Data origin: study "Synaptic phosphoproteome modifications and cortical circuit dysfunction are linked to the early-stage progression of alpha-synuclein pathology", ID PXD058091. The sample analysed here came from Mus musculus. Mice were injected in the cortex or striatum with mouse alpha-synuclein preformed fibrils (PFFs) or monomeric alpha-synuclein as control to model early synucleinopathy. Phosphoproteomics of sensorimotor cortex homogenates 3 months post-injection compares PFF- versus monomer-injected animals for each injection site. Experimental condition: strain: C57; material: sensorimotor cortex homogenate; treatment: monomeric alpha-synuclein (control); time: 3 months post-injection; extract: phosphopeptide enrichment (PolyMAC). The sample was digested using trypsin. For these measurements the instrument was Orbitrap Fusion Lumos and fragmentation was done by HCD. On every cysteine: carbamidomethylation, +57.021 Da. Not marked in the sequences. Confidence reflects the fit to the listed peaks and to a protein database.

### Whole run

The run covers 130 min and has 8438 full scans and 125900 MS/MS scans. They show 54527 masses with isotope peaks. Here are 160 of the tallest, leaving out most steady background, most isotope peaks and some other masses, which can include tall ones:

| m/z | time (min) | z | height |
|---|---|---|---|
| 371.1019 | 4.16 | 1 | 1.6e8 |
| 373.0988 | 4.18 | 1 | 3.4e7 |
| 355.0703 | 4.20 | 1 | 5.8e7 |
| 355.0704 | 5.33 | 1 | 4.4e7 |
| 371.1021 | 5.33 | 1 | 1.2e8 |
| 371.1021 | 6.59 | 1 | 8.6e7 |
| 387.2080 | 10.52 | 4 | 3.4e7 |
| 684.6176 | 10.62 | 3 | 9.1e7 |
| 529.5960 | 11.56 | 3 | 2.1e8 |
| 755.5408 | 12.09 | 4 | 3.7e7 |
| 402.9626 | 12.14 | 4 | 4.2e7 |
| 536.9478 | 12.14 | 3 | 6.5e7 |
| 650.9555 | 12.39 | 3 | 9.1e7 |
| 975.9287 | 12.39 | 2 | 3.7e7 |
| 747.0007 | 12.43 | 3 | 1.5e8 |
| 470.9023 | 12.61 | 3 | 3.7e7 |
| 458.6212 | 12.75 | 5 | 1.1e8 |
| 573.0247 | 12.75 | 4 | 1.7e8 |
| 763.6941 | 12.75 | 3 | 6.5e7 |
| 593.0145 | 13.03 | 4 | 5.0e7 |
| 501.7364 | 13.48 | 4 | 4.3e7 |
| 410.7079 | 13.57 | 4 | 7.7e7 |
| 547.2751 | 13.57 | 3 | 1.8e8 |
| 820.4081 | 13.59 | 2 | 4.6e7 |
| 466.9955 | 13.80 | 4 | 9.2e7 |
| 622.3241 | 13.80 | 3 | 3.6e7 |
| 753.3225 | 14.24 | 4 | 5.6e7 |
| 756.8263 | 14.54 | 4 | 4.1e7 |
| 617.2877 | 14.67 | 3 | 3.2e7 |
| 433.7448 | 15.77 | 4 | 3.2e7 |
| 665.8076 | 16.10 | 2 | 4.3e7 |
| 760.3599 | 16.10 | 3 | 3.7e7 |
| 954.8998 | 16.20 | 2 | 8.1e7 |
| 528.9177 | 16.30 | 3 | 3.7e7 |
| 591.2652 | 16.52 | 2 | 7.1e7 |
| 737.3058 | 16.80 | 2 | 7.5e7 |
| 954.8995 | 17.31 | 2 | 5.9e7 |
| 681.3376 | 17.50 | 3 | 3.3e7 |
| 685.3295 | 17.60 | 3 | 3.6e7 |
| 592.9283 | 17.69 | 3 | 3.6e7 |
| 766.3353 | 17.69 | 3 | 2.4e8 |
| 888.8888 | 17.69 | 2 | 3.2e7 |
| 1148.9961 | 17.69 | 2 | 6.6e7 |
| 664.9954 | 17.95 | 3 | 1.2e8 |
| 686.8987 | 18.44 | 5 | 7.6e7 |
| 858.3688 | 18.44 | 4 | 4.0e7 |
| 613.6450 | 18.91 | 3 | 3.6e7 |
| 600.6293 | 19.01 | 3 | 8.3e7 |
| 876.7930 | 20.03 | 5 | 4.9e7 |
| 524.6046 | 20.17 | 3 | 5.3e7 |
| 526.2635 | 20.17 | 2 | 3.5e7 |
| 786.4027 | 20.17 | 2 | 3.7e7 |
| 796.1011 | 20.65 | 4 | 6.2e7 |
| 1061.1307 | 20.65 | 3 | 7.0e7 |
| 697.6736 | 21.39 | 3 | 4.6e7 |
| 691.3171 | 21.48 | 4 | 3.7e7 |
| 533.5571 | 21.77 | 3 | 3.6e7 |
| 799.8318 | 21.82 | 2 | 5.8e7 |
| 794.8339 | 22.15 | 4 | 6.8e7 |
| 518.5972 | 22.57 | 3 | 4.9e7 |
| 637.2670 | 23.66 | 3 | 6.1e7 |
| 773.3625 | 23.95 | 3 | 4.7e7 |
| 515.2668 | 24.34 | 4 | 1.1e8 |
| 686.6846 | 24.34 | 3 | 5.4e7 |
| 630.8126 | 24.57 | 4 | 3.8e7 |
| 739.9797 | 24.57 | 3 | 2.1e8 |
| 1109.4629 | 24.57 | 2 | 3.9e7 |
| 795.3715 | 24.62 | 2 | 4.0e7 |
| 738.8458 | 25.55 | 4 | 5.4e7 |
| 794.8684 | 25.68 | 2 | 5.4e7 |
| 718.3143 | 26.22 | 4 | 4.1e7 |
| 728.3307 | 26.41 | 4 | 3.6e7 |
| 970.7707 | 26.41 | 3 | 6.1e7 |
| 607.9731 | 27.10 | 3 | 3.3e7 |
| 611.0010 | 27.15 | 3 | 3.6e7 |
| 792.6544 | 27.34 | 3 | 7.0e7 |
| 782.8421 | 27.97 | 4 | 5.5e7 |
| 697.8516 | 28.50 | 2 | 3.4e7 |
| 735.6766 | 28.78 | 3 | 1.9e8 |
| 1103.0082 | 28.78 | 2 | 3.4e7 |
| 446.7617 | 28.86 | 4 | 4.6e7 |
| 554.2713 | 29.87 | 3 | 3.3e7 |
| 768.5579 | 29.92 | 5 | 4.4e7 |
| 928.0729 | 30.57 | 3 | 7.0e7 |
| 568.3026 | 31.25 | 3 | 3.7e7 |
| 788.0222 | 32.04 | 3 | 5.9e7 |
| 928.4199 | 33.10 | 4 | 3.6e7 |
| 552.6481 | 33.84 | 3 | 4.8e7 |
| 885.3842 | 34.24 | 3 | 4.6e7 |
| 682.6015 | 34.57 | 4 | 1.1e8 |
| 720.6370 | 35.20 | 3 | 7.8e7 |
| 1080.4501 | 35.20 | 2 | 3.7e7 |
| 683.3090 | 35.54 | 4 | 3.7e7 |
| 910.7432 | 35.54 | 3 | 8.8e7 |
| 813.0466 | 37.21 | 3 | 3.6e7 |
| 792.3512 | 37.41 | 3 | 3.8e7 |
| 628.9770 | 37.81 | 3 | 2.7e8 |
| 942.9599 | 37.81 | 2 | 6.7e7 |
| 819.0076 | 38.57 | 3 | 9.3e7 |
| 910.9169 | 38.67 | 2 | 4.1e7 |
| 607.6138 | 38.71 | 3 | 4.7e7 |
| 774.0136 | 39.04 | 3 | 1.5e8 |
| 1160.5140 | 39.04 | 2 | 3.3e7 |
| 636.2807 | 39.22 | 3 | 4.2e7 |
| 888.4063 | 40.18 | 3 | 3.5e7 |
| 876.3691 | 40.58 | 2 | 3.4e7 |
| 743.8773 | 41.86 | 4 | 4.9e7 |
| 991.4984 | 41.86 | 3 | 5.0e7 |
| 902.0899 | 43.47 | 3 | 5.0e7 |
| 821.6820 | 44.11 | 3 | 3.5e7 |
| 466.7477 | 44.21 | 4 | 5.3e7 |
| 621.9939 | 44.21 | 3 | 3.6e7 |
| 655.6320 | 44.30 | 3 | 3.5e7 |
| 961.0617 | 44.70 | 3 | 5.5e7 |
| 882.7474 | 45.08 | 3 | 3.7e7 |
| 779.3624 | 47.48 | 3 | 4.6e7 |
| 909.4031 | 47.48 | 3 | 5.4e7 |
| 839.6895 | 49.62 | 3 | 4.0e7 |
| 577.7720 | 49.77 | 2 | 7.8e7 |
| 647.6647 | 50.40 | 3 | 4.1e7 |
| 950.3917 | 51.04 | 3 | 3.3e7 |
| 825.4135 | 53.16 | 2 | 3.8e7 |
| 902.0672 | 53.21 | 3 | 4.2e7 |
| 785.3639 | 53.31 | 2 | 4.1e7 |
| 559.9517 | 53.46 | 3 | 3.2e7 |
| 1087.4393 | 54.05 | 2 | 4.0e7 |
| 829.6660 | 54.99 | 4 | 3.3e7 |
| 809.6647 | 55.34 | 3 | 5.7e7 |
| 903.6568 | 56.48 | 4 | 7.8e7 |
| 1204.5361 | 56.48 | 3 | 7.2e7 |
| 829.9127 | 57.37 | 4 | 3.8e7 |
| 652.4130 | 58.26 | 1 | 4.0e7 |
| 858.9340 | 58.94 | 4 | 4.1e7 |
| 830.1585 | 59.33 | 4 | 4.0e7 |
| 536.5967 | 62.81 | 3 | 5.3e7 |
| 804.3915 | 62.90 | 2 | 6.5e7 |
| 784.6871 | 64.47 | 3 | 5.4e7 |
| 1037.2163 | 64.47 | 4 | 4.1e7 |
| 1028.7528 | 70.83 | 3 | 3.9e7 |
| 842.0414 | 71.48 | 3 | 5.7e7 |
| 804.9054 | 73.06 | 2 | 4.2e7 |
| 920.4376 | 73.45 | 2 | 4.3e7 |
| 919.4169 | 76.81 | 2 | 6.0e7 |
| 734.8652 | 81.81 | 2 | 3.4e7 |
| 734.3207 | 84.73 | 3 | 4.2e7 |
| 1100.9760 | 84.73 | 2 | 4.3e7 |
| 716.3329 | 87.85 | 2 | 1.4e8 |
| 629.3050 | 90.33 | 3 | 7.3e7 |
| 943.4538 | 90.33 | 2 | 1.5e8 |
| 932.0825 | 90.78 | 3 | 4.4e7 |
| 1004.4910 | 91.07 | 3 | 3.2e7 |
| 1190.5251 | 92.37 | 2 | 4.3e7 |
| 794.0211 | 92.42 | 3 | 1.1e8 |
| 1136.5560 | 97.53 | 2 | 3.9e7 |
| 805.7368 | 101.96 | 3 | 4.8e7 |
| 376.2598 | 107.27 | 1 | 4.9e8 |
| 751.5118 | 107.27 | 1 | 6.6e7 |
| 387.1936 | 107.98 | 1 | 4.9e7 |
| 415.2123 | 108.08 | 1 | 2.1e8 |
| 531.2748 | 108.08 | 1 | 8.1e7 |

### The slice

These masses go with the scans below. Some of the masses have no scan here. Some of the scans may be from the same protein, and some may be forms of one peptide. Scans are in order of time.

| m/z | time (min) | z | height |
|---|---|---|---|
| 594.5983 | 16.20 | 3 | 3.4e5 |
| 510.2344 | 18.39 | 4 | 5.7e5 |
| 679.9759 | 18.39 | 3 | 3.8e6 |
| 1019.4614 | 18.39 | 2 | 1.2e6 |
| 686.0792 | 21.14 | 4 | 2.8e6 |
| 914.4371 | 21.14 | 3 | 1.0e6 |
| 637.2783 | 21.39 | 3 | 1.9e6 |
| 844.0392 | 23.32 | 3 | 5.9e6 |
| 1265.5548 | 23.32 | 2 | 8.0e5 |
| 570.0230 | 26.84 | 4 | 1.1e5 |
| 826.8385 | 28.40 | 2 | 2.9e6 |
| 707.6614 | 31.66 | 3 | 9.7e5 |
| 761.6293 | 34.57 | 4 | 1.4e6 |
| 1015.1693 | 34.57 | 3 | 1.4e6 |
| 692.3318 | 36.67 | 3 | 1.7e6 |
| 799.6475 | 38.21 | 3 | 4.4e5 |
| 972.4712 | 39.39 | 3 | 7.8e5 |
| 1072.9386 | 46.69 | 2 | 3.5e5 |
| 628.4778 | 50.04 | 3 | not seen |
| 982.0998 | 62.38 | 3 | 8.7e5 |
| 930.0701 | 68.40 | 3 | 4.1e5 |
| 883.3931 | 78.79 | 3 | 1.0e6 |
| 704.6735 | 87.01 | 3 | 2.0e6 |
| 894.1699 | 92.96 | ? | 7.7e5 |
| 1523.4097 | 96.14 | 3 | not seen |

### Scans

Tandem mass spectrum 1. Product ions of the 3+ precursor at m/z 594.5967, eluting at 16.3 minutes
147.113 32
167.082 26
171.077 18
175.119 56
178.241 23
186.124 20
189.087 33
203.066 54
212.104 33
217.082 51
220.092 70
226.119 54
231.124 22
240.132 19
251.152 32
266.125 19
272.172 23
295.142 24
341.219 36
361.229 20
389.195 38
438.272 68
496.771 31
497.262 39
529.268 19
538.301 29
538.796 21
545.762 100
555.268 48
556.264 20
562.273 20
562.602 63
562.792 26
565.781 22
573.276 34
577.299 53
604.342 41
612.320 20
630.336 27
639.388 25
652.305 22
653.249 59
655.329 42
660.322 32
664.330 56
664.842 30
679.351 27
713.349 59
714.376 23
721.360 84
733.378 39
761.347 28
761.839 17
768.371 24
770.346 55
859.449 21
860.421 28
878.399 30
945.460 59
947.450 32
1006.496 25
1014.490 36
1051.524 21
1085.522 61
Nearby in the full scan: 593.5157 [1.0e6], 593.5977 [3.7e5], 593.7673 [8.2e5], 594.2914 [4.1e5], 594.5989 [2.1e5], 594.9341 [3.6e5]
Possible identities:
* SEASSS[Phospho]PPVVTSSSHSR: 55%
* SEAS[Phospho]SSPPVVTSSSHSR: 20%
* SEASS[Phospho]SPPVVTSSSHSR: 15%
The site of the modification is ambiguous.
From: Transcription factor SOX-2 (Sox2, P48432)
Annotated peaks (first sequence): 175.119 y1, 189.087 a2, 217.082 b2, 555.268 y5-H2O, 573.276 y5, 577.299 y11++, 655.329 y13-H3PO4++, 761.347 y7, 860.421 y8

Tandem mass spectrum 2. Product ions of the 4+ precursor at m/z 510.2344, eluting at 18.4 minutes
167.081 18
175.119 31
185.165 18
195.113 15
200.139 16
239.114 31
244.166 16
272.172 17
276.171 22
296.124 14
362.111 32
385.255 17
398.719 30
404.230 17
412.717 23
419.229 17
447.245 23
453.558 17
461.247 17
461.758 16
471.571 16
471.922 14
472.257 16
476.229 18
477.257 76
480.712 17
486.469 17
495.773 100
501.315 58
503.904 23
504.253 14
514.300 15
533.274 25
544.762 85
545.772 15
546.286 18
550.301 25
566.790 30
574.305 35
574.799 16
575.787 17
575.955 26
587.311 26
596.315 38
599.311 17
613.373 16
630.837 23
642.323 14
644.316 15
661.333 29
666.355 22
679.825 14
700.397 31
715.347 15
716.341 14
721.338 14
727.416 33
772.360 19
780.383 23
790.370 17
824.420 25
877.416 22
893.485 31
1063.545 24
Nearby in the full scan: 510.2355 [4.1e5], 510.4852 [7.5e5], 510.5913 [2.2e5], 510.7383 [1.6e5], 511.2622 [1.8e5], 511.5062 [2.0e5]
Possible identities:
* KFQEQECPPS[Phospho]PEPTRK: 99%
From: Ras-related protein R-Ras2 (Rras2, P62071)
Annotated peaks: 276.171 b2, 362.111 internal PPS[Phospho], 398.719 y7-H3PO4++, 404.230 b3, 447.245 y8-H3PO4++, 495.773 y9-H3PO4++, 501.315 y4, 533.274 b4, 544.762 y9++, 575.787 y10-H3PO4++, 661.333 b5, 727.416 y6, 772.360 b6-H2O, 790.370 b6, 893.485 y8-H3PO4

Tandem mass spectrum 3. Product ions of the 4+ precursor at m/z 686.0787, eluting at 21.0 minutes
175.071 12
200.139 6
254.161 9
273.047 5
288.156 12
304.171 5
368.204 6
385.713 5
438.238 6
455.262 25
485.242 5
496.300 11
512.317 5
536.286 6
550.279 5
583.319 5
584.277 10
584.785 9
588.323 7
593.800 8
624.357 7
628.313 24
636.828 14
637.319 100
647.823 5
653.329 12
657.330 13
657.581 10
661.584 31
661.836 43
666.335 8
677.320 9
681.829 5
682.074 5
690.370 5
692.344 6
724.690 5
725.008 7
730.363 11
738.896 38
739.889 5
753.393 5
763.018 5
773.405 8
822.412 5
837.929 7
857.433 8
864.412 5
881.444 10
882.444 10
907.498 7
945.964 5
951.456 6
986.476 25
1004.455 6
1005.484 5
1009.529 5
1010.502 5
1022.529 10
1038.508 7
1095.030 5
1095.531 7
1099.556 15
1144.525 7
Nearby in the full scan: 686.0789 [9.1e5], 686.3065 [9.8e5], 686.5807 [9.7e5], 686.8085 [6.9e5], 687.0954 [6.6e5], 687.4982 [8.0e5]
Possible identities:
* RPNKQEESES[Phospho]PVDRPLTENPPNK: 99%
From: SRSF protein kinase 1 (Srpk1, O70551)
Annotated peaks: 254.161 b2, 304.171 b5-NH3++, 368.204 b3, 438.238 y4-NH3, 455.262 y4, 485.242 b8++, 496.300 b4, 583.319 y10++, 584.277 b10-H3PO4++, 624.357 b5, 661.584 precursor-H3PO4++++, 661.836 precursor-H3PO4++++ isotope, 681.829 precursor-NH3++++, 682.074 precursor-NH3++++ isotope, 690.370 y12++, 725.008 b18+++, 738.896 y13++, 753.393 b6, 763.018 b19+++, 773.405 y14-H3PO4++, 837.929 y15-H3PO4++, 881.444 y16-H3PO4++, 882.444 b7, 945.964 y17-H3PO4++, 951.456 b8-H2O, 1009.529 y9, 1095.030 b19-H3PO4++, 1095.531 b19-H3PO4++ isotope

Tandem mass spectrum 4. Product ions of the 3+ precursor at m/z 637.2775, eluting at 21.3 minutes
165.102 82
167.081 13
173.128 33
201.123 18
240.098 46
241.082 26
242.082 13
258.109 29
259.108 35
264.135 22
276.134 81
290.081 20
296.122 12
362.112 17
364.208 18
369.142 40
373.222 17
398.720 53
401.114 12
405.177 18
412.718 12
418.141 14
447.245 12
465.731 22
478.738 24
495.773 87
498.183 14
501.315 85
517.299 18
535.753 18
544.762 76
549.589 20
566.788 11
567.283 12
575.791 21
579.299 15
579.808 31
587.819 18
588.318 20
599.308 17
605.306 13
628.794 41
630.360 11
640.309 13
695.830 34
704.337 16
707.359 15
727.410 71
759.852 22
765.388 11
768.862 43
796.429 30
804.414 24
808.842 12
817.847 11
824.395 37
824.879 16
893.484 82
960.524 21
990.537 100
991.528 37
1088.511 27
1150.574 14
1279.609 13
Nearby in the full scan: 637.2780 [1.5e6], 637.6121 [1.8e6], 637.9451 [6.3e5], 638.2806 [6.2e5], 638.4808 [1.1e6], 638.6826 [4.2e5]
Relative to scan 2, this peptide measures about 128.10 Da lighter. Recurring here: scan 2's y4, y6 and y9++. Moved by the same mass: that scan's b3 to 276.134 (b2 here), b4 to 405.177 (b3 here).
Possible identities:
* FQEQECPPS[Phospho]PEPTRK: 99%
From: Ras-related protein R-Ras2 (Rras2, P62071)
Annotated peaks: 240.098 internal QE-H2O, 258.109 internal QE, 259.108 b2-NH3, 276.134 b2, 290.081 internal EC, 362.112 internal PPS[Phospho], 364.208 y6++, 398.720 y7-H3PO4++, 405.177 b3, 418.141 internal QEC, 447.245 y8-H3PO4++, 495.773 y9-H3PO4++, 501.315 y4, 535.753 y9-H2O++, 544.762 y9++, 575.791 y10-H3PO4++, 630.360 y5, 640.309 y11-H3PO4++, 704.337 y12-H3PO4++, 727.410 y6, 768.862 y13-H3PO4++, 796.429 y7-H3PO4, 808.842 y13-H2O++, 817.847 y13++, 893.484 y8-H3PO4, 990.537 y9-H3PO4, 1088.511 y9, 1150.574 y10-H3PO4, 1279.609 y11-H3PO4

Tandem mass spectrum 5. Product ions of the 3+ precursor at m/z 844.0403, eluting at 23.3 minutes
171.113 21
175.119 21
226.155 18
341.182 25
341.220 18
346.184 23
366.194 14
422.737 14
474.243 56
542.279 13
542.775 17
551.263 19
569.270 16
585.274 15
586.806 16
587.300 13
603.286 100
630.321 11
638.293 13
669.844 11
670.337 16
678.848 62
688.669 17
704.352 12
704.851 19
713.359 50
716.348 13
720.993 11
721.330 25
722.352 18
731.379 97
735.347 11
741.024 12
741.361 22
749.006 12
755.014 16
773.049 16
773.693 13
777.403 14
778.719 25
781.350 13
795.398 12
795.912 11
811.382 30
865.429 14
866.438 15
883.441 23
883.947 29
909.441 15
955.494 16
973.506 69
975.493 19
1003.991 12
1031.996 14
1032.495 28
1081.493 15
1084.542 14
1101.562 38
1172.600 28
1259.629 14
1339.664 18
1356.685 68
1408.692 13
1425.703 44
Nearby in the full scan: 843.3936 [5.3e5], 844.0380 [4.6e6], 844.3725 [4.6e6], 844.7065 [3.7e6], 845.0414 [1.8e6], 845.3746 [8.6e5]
Possible identities:
* LGTGGGGS[Phospho]PDKS[Phospho]PSAQELKEQGNR: 80%
* LGT[Phospho]GGGGSPDKS[Phospho]PSAQELKEQGNR: 20%
The site of the modification is ambiguous.
From: E3 ubiquitin-protein ligase CHIP (Stub1, Q9WUD1)
Annotated peaks (first sequence): 171.113 b2, 175.119 y1, 341.182 internal PDK, 346.184 y3, 366.194 y6++, 422.737 y7++, 474.243 y4, 542.279 y9-H2O++, 542.775 y9-NH3++, 569.270 b8-H3PO4, 585.274 y5-H2O, 586.806 y10++, 603.286 y5, 630.321 y11++, 669.844 y12-H2O++, 670.337 y12-NH3++, 678.848 y12++, 731.379 y6, 777.403 y14-H3PO4++, 781.350 b10-H3PO4, 811.382 precursor-H3PO4+++, 883.441 y16-H3PO4++, 883.947 y16-H3PO4++ isotope, 909.441 b11-H3PO4, 955.494 y8-H2O, 973.506 y8, 1084.542 y9-NH3, 1101.562 y9, 1172.600 y10, 1259.629 y11, 1339.664 y12-NH3, 1356.685 y12, 1425.703 y13-H3PO4

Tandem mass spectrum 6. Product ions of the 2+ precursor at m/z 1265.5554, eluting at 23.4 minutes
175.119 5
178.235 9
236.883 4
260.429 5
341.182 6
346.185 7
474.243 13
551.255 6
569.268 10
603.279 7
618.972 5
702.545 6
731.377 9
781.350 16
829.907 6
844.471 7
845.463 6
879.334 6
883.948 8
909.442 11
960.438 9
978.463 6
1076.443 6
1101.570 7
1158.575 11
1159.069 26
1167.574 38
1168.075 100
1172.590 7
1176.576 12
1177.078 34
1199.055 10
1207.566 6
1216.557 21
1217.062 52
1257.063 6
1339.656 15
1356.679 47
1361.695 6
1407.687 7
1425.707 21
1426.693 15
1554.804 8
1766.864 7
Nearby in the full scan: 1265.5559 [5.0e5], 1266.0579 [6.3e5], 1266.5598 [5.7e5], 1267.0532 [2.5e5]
Possible identities:
* LGTGGGGS[Phospho]PDKS[Phospho]PSAQELKEQGNR: 75%
* LGT[Phospho]GGGGSPDKS[Phospho]PSAQELKEQGNR: 20%
The site of the modification is ambiguous.
From: E3 ubiquitin-protein ligase CHIP (Stub1, Q9WUD1)
Annotated peaks (first sequence): 175.119 y1, 341.182 internal PDK, 346.185 y3, 474.243 y4, 569.268 b8-H3PO4, 603.279 y5, 731.377 y6, 781.350 b10-H3PO4, 844.471 y7, 879.334 b10, 909.442 b11-H3PO4, 1076.443 b12-H3PO4, 1101.570 y9, 1172.590 y10, 1216.557 precursor-H3PO4++, 1217.062 precursor-H3PO4++ isotope, 1257.063 precursor-NH3++, 1339.656 y12-NH3, 1356.679 y12, 1425.707 y13-H3PO4

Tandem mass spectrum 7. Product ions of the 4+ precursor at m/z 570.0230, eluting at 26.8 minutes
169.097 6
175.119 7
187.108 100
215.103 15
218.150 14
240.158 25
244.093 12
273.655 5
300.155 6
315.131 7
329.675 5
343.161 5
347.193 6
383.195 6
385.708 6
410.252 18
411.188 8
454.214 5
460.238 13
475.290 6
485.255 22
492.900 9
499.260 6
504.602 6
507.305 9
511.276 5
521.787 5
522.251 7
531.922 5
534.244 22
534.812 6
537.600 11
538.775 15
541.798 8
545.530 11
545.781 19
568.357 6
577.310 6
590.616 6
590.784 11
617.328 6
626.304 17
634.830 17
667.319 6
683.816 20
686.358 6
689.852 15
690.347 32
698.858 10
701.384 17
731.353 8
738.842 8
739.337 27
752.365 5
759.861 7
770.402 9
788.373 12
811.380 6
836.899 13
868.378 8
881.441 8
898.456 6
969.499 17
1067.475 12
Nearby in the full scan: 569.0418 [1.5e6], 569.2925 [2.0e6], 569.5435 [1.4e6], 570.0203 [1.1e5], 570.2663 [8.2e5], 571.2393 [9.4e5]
Possible identities:
* RLGT[Phospho]PPGGGAAGKEHGNSVCFK: 90%
From: Potassium/sodium hyperpolarization-activated cyclic nucleotide-gated channel 1 (Hcn1, O88704)
Annotated peaks: 343.161 b6-NH3++, 410.252 b4-H3PO4, 454.214 y3, 507.305 b5-H3PO4, 545.530 precursor-H3PO4++++, 545.781 precursor-H3PO4++++ isotope, 590.616 y18+++, 667.319 y12++, 731.353 y14++, 759.861 y15++, 788.373 y16++, 811.380 y7, 836.899 y17++

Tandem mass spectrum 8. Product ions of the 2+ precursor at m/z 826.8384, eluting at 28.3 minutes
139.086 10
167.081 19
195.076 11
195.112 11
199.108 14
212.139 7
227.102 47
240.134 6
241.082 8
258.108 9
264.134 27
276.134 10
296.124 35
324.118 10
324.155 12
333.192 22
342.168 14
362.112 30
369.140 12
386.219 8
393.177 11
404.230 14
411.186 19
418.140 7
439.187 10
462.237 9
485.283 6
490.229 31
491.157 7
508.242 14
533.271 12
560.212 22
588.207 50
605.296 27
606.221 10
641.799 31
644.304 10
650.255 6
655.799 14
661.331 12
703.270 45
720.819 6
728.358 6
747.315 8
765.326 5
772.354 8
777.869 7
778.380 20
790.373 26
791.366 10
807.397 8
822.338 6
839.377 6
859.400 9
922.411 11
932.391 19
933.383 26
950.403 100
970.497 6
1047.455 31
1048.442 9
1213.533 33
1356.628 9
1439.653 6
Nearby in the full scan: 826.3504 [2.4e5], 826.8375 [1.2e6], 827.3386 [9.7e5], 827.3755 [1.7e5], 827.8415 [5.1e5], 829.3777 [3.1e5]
Against scan 2, the neutral mass is about 385.25 Da lighter. Shared peaks include that scan's b3, b4, b5 and b6. Moved by the same mass: that scan's y6 to 342.168 (y3 here).
Possible identities:
* KFQEQECPPS[Phospho]PEP: 99%
From: Ras-related protein R-Ras2 (Rras2, P62071)
Annotated peaks: 195.112 internal PP, 227.102 y2-H2O, 258.108 internal QE, 276.134 internal FQ, 324.155 y3-H2O, 342.168 y3, 362.112 internal PPS[Phospho], 386.219 b3-H2O, 404.230 b3, 411.186 y4-H3PO4, 418.140 internal QEC, 491.157 y4-H2O, 508.242 y5-H3PO4, 533.271 b4, 588.207 y5-H2O, 605.296 y6-H3PO4, 606.221 y5, 644.304 b5-NH3, 655.799 b11-H3PO4++, 661.331 b5, 703.270 y6, 765.326 y7-H3PO4, 790.373 b6, 922.411 a7, 932.391 b7-H2O, 933.383 b7-NH3, 950.403 b7, 1047.455 b8, 1213.533 b10-H3PO4

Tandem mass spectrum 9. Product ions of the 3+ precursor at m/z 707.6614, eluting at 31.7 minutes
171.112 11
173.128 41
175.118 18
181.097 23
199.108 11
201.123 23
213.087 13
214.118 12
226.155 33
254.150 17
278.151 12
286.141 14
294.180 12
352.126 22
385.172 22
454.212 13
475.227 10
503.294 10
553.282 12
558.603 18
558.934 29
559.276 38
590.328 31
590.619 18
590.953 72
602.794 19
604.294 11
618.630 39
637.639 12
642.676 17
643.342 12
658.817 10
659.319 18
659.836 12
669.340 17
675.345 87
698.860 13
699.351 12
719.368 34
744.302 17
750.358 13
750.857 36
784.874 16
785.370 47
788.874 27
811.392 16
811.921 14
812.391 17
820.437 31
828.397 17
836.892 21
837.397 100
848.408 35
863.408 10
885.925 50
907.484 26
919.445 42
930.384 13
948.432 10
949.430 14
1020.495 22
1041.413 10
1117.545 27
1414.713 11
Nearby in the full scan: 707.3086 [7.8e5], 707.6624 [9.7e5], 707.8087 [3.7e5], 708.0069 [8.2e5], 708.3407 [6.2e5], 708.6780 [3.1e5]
Relative to scan 7, the neutral mass is about 156.10 Da lighter. The peaks in common include scan 7's y3, y17++ and y18+++.
Possible identities:
* LGT[Phospho]PPGGGAAGKEHGNSVCFK: 90%
From: Potassium/sodium hyperpolarization-activated cyclic nucleotide-gated channel 1 (Hcn1, O88704)
Annotated peaks: 171.112 b2, 254.150 b3-H3PO4, 294.180 y2, 352.126 b3, 454.212 y3, 553.282 y4, 590.619 y18+++, 750.857 y15-H2O++, 836.892 y17++, 948.432 y8

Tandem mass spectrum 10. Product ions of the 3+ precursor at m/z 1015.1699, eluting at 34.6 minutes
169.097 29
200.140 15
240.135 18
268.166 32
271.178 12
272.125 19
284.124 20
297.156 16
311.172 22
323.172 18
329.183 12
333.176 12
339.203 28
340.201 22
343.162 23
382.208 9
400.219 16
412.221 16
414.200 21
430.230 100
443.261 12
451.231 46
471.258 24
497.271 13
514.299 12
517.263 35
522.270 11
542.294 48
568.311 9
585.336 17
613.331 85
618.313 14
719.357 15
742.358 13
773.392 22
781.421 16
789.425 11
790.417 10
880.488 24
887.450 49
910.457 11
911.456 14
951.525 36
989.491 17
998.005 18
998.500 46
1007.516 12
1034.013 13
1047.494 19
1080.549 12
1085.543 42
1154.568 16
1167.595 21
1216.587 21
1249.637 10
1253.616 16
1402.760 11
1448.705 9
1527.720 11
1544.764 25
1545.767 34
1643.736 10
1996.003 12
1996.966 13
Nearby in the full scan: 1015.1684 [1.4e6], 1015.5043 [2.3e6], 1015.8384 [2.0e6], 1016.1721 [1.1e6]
Possible identities:
* KAEAAAAPAVAPGPAQPGHVS[Phospho]PTPATTSPGEK: 98%
From: Numb-like protein (Numbl, O08919)
Annotated peaks: 169.097 internal AP, 200.140 b2, 240.135 internal AAP, 268.166 internal PAV, 272.125 internal AEA, 284.124 internal PGE, 297.156 internal PAQ, 311.172 b3-H2O, 323.172 internal APGP, 329.183 b3, 333.176 y3, 339.203 internal APAV, 343.162 internal AEAA, 382.208 b4-H2O, 400.219 b4, 412.221 y4-H2O, 430.230 y4, 443.261 a5, 451.231 internal PGPAQ, 471.258 b5, 514.299 a6, 517.263 y5, 542.294 b6, 585.336 a7, 613.331 b7, 618.313 y6, 719.357 y7, 781.421 b9, 880.488 b10, 887.450 y9, 951.525 b11, 998.005 y21-H3PO4++, 1085.543 y11, 1154.568 y12-H3PO4, 1544.764 y16-H3PO4, 1545.767 y16-H3PO4 isotope

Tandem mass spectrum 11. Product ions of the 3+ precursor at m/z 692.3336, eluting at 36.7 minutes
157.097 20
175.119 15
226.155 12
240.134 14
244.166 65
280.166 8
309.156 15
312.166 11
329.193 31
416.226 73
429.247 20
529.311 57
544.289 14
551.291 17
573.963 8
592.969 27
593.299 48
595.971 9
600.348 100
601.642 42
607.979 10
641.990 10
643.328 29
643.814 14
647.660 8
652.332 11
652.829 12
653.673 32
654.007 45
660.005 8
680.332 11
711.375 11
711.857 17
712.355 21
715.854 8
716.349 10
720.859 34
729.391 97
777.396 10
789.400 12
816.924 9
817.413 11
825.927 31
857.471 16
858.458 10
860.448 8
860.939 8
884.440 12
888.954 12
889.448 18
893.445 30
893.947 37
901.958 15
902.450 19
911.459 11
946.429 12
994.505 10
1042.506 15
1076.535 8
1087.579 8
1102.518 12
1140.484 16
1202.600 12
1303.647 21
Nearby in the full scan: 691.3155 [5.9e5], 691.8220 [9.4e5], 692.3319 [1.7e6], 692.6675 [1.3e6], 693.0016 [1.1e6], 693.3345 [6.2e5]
Possible identities:
* GVTS[Phospho]PLHTDTEKEAISPGR: 85%
* GVT[Phospho]SPLHTDTEKEAISPGR: 10%
The site of the modification is ambiguous.
From: NHS-like protein 2 (Nhsl2, B1AXH1)
Annotated peaks (first sequence): 157.097 b2, 175.119 y1, 240.134 b3-H2O, 312.166 y3-NH3, 329.193 y3, 416.226 y4, 429.247 y8++, 529.311 y5, 544.289 y10++, 593.299 y11-NH3++, 600.348 y6, 643.328 y12-H2O++, 643.814 y12-NH3++, 652.332 y12++, 652.829 y12++ isotope, 711.375 y7-H2O, 711.857 y13-H2O++, 712.355 y7-NH3, 720.859 y13++, 729.391 y7, 777.396 y14++, 816.924 y15-H2O++, 817.413 y15-NH3++, 825.927 y15++, 860.448 y16-H3PO4++, 901.958 b18-H3PO4++, 1087.579 y10, 1202.600 y11, 1303.647 y12

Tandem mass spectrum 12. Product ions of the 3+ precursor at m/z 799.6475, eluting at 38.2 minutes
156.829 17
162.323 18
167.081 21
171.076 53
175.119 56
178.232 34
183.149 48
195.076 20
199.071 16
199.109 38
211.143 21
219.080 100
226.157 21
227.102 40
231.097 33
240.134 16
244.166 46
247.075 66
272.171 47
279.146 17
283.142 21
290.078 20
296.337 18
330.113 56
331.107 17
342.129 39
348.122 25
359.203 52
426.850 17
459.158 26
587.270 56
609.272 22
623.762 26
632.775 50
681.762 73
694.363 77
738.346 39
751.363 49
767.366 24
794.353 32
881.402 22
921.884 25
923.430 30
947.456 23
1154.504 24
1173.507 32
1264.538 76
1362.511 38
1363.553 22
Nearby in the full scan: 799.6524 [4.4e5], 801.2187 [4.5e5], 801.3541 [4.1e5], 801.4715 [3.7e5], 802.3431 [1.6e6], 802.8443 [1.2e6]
Possible identities:
* DMTECSTPLPEDCS[Phospho]PTHSPR: 90%
From: A-kinase anchor protein 13 (Akap13, E9Q394)
Annotated peaks: 175.119 y1, 183.149 internal PL-CO, 199.109 internal TP, 211.143 internal PL, 219.080 a2, 227.102 internal PE, 231.097 internal TE, 247.075 b2, 272.171 y2, 290.078 internal EC, 330.113 b3-H2O, 342.129 internal PED, 348.122 b3, 359.203 y3, 459.158 b4-H2O, 632.775 y11-H3PO4++, 681.762 y11++, 694.363 y6, 1264.538 y11-H3PO4, 1362.511 y11

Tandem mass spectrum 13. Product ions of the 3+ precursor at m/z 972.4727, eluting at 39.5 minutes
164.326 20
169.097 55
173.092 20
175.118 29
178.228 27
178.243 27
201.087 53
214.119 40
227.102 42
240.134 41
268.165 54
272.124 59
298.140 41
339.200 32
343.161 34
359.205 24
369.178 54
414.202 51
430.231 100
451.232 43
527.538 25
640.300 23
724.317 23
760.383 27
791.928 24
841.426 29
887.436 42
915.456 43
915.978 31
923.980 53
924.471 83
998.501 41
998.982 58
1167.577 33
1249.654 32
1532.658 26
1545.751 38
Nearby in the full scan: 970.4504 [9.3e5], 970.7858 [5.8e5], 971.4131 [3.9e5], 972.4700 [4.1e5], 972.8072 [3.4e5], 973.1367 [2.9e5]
Compared with scan 10, this peptide measures about 128.09 Da lighter. The peaks in common include scan 10's y4 and y9. Moved by the same mass: that scan's b3 to 201.087 (b2 here), b4 to 272.124 (b3 here), b5 to 343.161 (b4 here), b6 to 414.202 (b5 here).
Possible identities:
* AEAAAAPAVAPGPAQPGHVS[Phospho]PTPATTSPGEK: 55%
* AEAAAAPAVAPGPAQPGHVSPT[Phospho]PATTSPGEK: 25%
The site of the modification is ambiguous.
From: Numb-like protein (Numbl, O08919)
Annotated peaks (first sequence): 173.092 a2, 201.087 b2, 214.119 internal AAA, 240.134 internal AAP, 268.165 internal PAV, 272.124 b3, 339.200 internal APAV, 343.161 b4, 414.202 b5, 430.231 y4, 451.232 internal PGPAQ, 887.436 y9, 1167.577 y24++

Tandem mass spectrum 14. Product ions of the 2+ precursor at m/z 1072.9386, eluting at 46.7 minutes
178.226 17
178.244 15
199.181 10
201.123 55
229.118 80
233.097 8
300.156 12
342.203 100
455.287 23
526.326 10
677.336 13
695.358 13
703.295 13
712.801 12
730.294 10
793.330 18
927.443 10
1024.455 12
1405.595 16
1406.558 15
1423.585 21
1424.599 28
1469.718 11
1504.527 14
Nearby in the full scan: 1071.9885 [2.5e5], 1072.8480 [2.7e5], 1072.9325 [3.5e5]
Possible identities:
* DIILAPESCEGS[Phospho]PSSAHS[Phospho]K: 40%
* DIILAPESCEGS[Phospho]PSS[Phospho]AHSK: 25%
* DIILAPESCEGS[Phospho]PS[Phospho]SAHSK: 15%
* DIILAPES[Phospho]CEGSPSSAHS[Phospho]K: 5%
The site of the modification is ambiguous.
From: Lethal(2) giant larvae protein homolog 1 (Llgl1, Q80Y17)
Annotated peaks (first sequence): 201.123 a2, 229.118 b2, 342.203 b3, 455.287 b4, 526.326 b5, 793.330 y7

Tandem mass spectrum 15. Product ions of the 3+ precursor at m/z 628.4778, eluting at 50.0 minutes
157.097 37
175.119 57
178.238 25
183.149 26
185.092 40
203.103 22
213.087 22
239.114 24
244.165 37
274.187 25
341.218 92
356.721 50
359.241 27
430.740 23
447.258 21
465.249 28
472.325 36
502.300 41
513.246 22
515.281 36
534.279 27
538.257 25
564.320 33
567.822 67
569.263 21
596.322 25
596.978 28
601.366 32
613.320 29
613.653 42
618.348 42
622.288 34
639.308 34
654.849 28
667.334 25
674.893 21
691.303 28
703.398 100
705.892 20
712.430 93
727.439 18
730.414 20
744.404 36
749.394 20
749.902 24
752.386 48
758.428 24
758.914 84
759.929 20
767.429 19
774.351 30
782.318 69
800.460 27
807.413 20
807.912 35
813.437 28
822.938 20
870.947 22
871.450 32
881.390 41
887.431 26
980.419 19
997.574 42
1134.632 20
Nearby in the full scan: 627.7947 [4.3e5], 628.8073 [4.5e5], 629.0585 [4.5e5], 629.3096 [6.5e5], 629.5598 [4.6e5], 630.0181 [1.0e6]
Possible identities: unassigned

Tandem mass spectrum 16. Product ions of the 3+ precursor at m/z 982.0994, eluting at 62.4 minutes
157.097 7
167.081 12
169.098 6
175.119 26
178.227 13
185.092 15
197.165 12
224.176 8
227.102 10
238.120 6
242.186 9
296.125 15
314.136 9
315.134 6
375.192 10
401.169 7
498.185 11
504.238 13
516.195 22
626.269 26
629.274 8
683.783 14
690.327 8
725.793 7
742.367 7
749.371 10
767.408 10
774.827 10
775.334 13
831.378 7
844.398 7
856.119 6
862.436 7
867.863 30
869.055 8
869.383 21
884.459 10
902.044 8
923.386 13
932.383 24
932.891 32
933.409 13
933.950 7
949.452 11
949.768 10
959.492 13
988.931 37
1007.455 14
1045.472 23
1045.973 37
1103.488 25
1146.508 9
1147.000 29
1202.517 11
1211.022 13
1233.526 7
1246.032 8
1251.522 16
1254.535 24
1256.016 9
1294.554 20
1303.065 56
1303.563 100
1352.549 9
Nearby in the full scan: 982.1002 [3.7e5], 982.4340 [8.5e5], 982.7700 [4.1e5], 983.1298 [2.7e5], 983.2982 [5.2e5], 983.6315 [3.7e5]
Possible identities:
* KLPSESDLLEGEVT[Phospho]DEDEEAEMSRR: 99%
From: Inactive phospholipase C-like protein 1 (Plcl1, Q3USB7)
Annotated peaks: 175.119 y1, 224.176 b2-H2O, 242.186 b2, 296.125 internal PSE-H2O, 314.136 internal PSE, 375.192 y6++, 401.169 internal PSES, 504.238 y8++, 516.195 internal PSESD, 626.269 y10++, 629.274 internal PSESDL, 683.783 y11++, 749.371 y6, 774.827 y13-H3PO4++, 775.334 y13-H3PO4++ isotope, 867.863 y15-H3PO4++, 932.383 y16-H3PO4++, 932.891 y16-H3PO4++ isotope, 949.452 precursor-H3PO4+++, 988.931 y17-H3PO4++, 1007.455 y8, 1045.472 y18-H3PO4++, 1045.973 y18-H3PO4++ isotope, 1146.508 y20-H3PO4++, 1211.022 y21-H3PO4++, 1233.526 y10-H2O, 1251.522 y10, 1254.535 y22-H3PO4++, 1303.065 y23-H3PO4++, 1303.563 y23-H3PO4++ isotope

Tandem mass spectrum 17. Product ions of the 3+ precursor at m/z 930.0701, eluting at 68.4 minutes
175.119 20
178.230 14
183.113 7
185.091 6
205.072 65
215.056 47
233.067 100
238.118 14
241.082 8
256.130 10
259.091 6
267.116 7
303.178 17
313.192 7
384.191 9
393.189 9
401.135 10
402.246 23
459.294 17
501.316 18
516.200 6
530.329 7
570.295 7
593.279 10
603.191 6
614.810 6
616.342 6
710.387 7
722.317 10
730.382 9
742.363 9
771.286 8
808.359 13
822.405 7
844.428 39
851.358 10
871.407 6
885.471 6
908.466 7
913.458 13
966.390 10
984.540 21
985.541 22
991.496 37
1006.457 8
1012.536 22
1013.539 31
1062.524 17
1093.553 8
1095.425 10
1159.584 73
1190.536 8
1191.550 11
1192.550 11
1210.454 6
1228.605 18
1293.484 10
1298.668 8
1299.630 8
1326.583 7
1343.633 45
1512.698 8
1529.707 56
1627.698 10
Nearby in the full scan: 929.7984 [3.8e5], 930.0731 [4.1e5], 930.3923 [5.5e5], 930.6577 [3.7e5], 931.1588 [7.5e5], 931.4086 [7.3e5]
Possible identities:
* KLPS[Phospho]ESDLLEGEVTDEDEEAEMSR: 40%
* KLPSES[Phospho]DLLEGEVTDEDEEAEMSR: 35%
* KLPSESDLLEGEVT[Phospho]DEDEEAEMSR: 15%
The site of the modification is ambiguous.
From: Inactive phospholipase C-like protein 1 (Plcl1, Q3USB7)
Annotated peaks (first sequence): 175.119 y1, 393.189 y3, 593.279 y5, 722.317 b6, 851.358 y7, 966.390 y8, 1095.425 y9, 1192.550 b10, 1210.454 y10, 1293.484 y11-H2O

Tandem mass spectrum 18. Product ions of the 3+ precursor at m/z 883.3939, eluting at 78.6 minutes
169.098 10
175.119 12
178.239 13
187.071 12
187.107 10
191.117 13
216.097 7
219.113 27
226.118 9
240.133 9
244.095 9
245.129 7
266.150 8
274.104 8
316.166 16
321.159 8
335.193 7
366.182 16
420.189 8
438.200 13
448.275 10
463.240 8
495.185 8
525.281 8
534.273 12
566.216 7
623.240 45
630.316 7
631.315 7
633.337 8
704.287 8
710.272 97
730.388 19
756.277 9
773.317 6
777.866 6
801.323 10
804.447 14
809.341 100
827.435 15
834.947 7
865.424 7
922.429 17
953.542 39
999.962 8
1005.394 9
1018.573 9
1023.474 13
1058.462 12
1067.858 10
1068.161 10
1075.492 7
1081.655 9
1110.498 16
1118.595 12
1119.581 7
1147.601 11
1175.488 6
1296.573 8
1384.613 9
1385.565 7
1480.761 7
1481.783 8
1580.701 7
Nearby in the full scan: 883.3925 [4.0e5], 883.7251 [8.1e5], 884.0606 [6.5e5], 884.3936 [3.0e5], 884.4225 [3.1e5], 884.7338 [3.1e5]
Possible identities:
* AFFPAPPSSS[Phospho]PVSGESTIVSGACCR: 55%
* AFFPAPPSSSPVS[Phospho]GESTIVSGACCR: 15%
* AFFPAPPSS[Phospho]SPVSGESTIVSGACCR: 15%
* AFFPAPPS[Phospho]SSPVSGESTIVSGACCR: 10%
The site of the modification is ambiguous.
From: Phospholipid phosphatase-related protein type 2 (Plppr2, Q8VCY8)
Annotated peaks (first sequence): 169.098 internal PA, 175.119 y1, 187.071 internal GE, 187.107 internal VS, 191.117 a2, 216.097 internal SGA, 219.113 b2, 245.129 internal FP, 266.150 internal PAP, 274.104 internal SGE, 316.166 internal FPA, 366.182 b3, 463.240 b4, 495.185 y3, 534.273 b5, 566.216 y4, 623.240 y5, 631.315 b6, 710.272 y6, 809.341 y7, 922.429 y8, 1023.474 y9, 1110.498 y10, 1296.573 y12
Probable co-eluting peptide: VGEGFEETLGEAVISTK (2+, m/z 883.45): 335.193 y3, 448.275 y4, 804.447 y8, 1480.761 y14

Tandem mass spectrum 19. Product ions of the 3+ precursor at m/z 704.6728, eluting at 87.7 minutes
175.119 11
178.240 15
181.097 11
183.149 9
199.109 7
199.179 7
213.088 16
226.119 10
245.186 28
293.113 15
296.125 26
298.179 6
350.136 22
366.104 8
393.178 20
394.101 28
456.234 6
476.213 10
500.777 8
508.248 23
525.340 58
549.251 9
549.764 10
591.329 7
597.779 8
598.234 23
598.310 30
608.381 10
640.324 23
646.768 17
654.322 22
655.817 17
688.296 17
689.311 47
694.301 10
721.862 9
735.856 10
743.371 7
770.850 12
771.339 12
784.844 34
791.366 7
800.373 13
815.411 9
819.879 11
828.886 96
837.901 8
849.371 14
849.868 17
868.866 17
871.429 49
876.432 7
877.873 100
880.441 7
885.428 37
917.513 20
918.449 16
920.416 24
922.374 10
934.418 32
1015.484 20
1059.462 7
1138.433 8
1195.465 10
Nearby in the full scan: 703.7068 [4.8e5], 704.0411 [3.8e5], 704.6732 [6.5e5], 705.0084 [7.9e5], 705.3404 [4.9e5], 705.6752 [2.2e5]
Possible identities:
* SRRES[Phospho]PESEGPIYEGLIL: 85%
* S[Phospho]RRESPESEGPIYEGLIL: 10%
* SRRESPES[Phospho]EGPIYEGLIL: 5%
The site of the modification is ambiguous.
From: Vacuolar protein sorting-associated protein 35 (Vps35, Q9EQH3)
Annotated peaks (first sequence): 245.186 y2, 293.113 internal YE, 350.136 internal YEG, 394.101 internal ES[Phospho]P, 549.251 b10-H3PO4++, 597.779 b11-H3PO4++, 598.234 b10++, 598.310 b5-H3PO4, 646.768 b11++, 654.322 b12-H3PO4++, 694.301 b12-H2O++, 735.856 b13-H3PO4++, 784.844 b13++, 800.373 b14-H3PO4++, 828.886 b15-H3PO4++, 849.371 b14++, 849.868 b14++ isotope, 868.866 b15-H2O++, 877.873 b15++, 885.428 b16-H3PO4++, 922.374 b7, 934.418 b16++, 1138.433 b9, 1195.465 b10

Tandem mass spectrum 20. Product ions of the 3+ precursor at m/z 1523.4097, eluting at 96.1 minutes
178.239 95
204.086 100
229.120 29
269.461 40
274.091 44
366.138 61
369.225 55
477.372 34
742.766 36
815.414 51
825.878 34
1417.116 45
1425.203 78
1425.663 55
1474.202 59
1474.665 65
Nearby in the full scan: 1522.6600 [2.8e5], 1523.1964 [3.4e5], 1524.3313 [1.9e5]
Possible identities:
* DIVEAHYRACLYAGVKITGTNAEVM[Oxidation]PAQWEFQIGPCEGIR picked at isotope +2: 30%
From: Glutamine synthetase (Glul, P15105), if the peptide is right
Annotated peaks: 229.120 b2, 1474.202 b27++, 1474.665 b12-NH3

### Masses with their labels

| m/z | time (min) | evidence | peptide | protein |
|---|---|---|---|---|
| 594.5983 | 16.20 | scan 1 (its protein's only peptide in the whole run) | SEASSS[Phospho]PPVVTSSSHSR (site uncertain) | Sox2 (rests on one peptide) |
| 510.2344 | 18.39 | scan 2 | KFQEQECPPS[Phospho]PEPTRK | Rras2 |
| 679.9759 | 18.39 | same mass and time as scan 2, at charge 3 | KFQEQECPPS[Phospho]PEPTRK | Rras2 |
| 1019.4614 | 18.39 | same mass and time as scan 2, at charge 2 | KFQEQECPPS[Phospho]PEPTRK | Rras2 |
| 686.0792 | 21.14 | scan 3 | RPNKQEESES[Phospho]PVDRPLTENPPNK | Srpk1 |
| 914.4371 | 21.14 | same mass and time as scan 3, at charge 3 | RPNKQEESES[Phospho]PVDRPLTENPPNK | Srpk1 |
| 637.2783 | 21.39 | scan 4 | FQEQECPPS[Phospho]PEPTRK | Rras2 |
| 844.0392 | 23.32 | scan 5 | LGTGGGGS[Phospho]PDKS[Phospho]PSAQELKEQGNR (site uncertain) | Stub1 |
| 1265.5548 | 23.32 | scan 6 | LGTGGGGS[Phospho]PDKS[Phospho]PSAQELKEQGNR (site uncertain) | Stub1 |
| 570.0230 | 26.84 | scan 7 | RLGT[Phospho]PPGGGAAGKEHGNSVCFK | Hcn1 |
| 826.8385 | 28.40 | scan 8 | KFQEQECPPS[Phospho]PEP | Rras2 |
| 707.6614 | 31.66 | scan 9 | LGT[Phospho]PPGGGAAGKEHGNSVCFK | Hcn1 |
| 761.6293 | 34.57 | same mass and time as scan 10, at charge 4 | KAEAAAAPAVAPGPAQPGHVS[Phospho]PTPATTSPGEK | Numbl |
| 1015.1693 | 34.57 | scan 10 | KAEAAAAPAVAPGPAQPGHVS[Phospho]PTPATTSPGEK | Numbl |
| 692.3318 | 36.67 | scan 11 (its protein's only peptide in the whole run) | GVTS[Phospho]PLHTDTEKEAISPGR (site uncertain) | Nhsl2 (rests on one peptide) |
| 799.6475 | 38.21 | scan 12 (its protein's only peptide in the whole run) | DMTECSTPLPEDCS[Phospho]PTHSPR | Akap13 (rests on one peptide) |
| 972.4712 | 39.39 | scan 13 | AEAAAAPAVAPGPAQPGHVS[Phospho]PTPATTSPGEK (site uncertain) | Numbl |
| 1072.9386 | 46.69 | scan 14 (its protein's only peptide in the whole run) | DIILAPESCEGS[Phospho]PSSAHS[Phospho]K (site uncertain) | Llgl1 (rests on one peptide) |
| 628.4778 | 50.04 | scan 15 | unknown | - |
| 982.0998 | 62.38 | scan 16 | KLPSESDLLEGEVT[Phospho]DEDEEAEMSRR | Plcl1 |
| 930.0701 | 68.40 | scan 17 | KLPS[Phospho]ESDLLEGEVTDEDEEAEMSR (site uncertain) | Plcl1 |
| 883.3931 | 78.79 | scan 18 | AFFPAPPSSS[Phospho]PVSGESTIVSGACCR (site uncertain) | Plppr2 |
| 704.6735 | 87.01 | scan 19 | SRRES[Phospho]PESEGPIYEGLIL (site uncertain) | Vps35 |
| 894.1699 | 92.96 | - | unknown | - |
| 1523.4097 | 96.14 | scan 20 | DIVEAHYRACLYAGVKITGTNAEVM[Oxidation]PAQWEFQIGPCEGIR picked at isotope +2 (only a guess) | Glul, if the peptide is right |

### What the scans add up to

- Scans 2, 4 and 8: 3 peptides of Ras-related protein R-Ras2 (Rras2, P62071). These scans cover residues 177-192 of its 204 residues.
- Scans 7 and 9: 2 peptides of Potassium/sodium hyperpolarization-activated cyclic nucleotide-gated channel 1 (Hcn1, O88704). These scans cover residues 36-57 of its 910 residues.
- Scans 10 and 13: 2 peptides of Numb-like protein (Numbl, O08919). These scans cover residues 243-274 of its 604 residues.
- Scans 16 and 17: 2 peptides of Inactive phospholipase C-like protein 1 (Plcl1, Q3USB7). These scans cover residues 544-568 of its 1096 residues.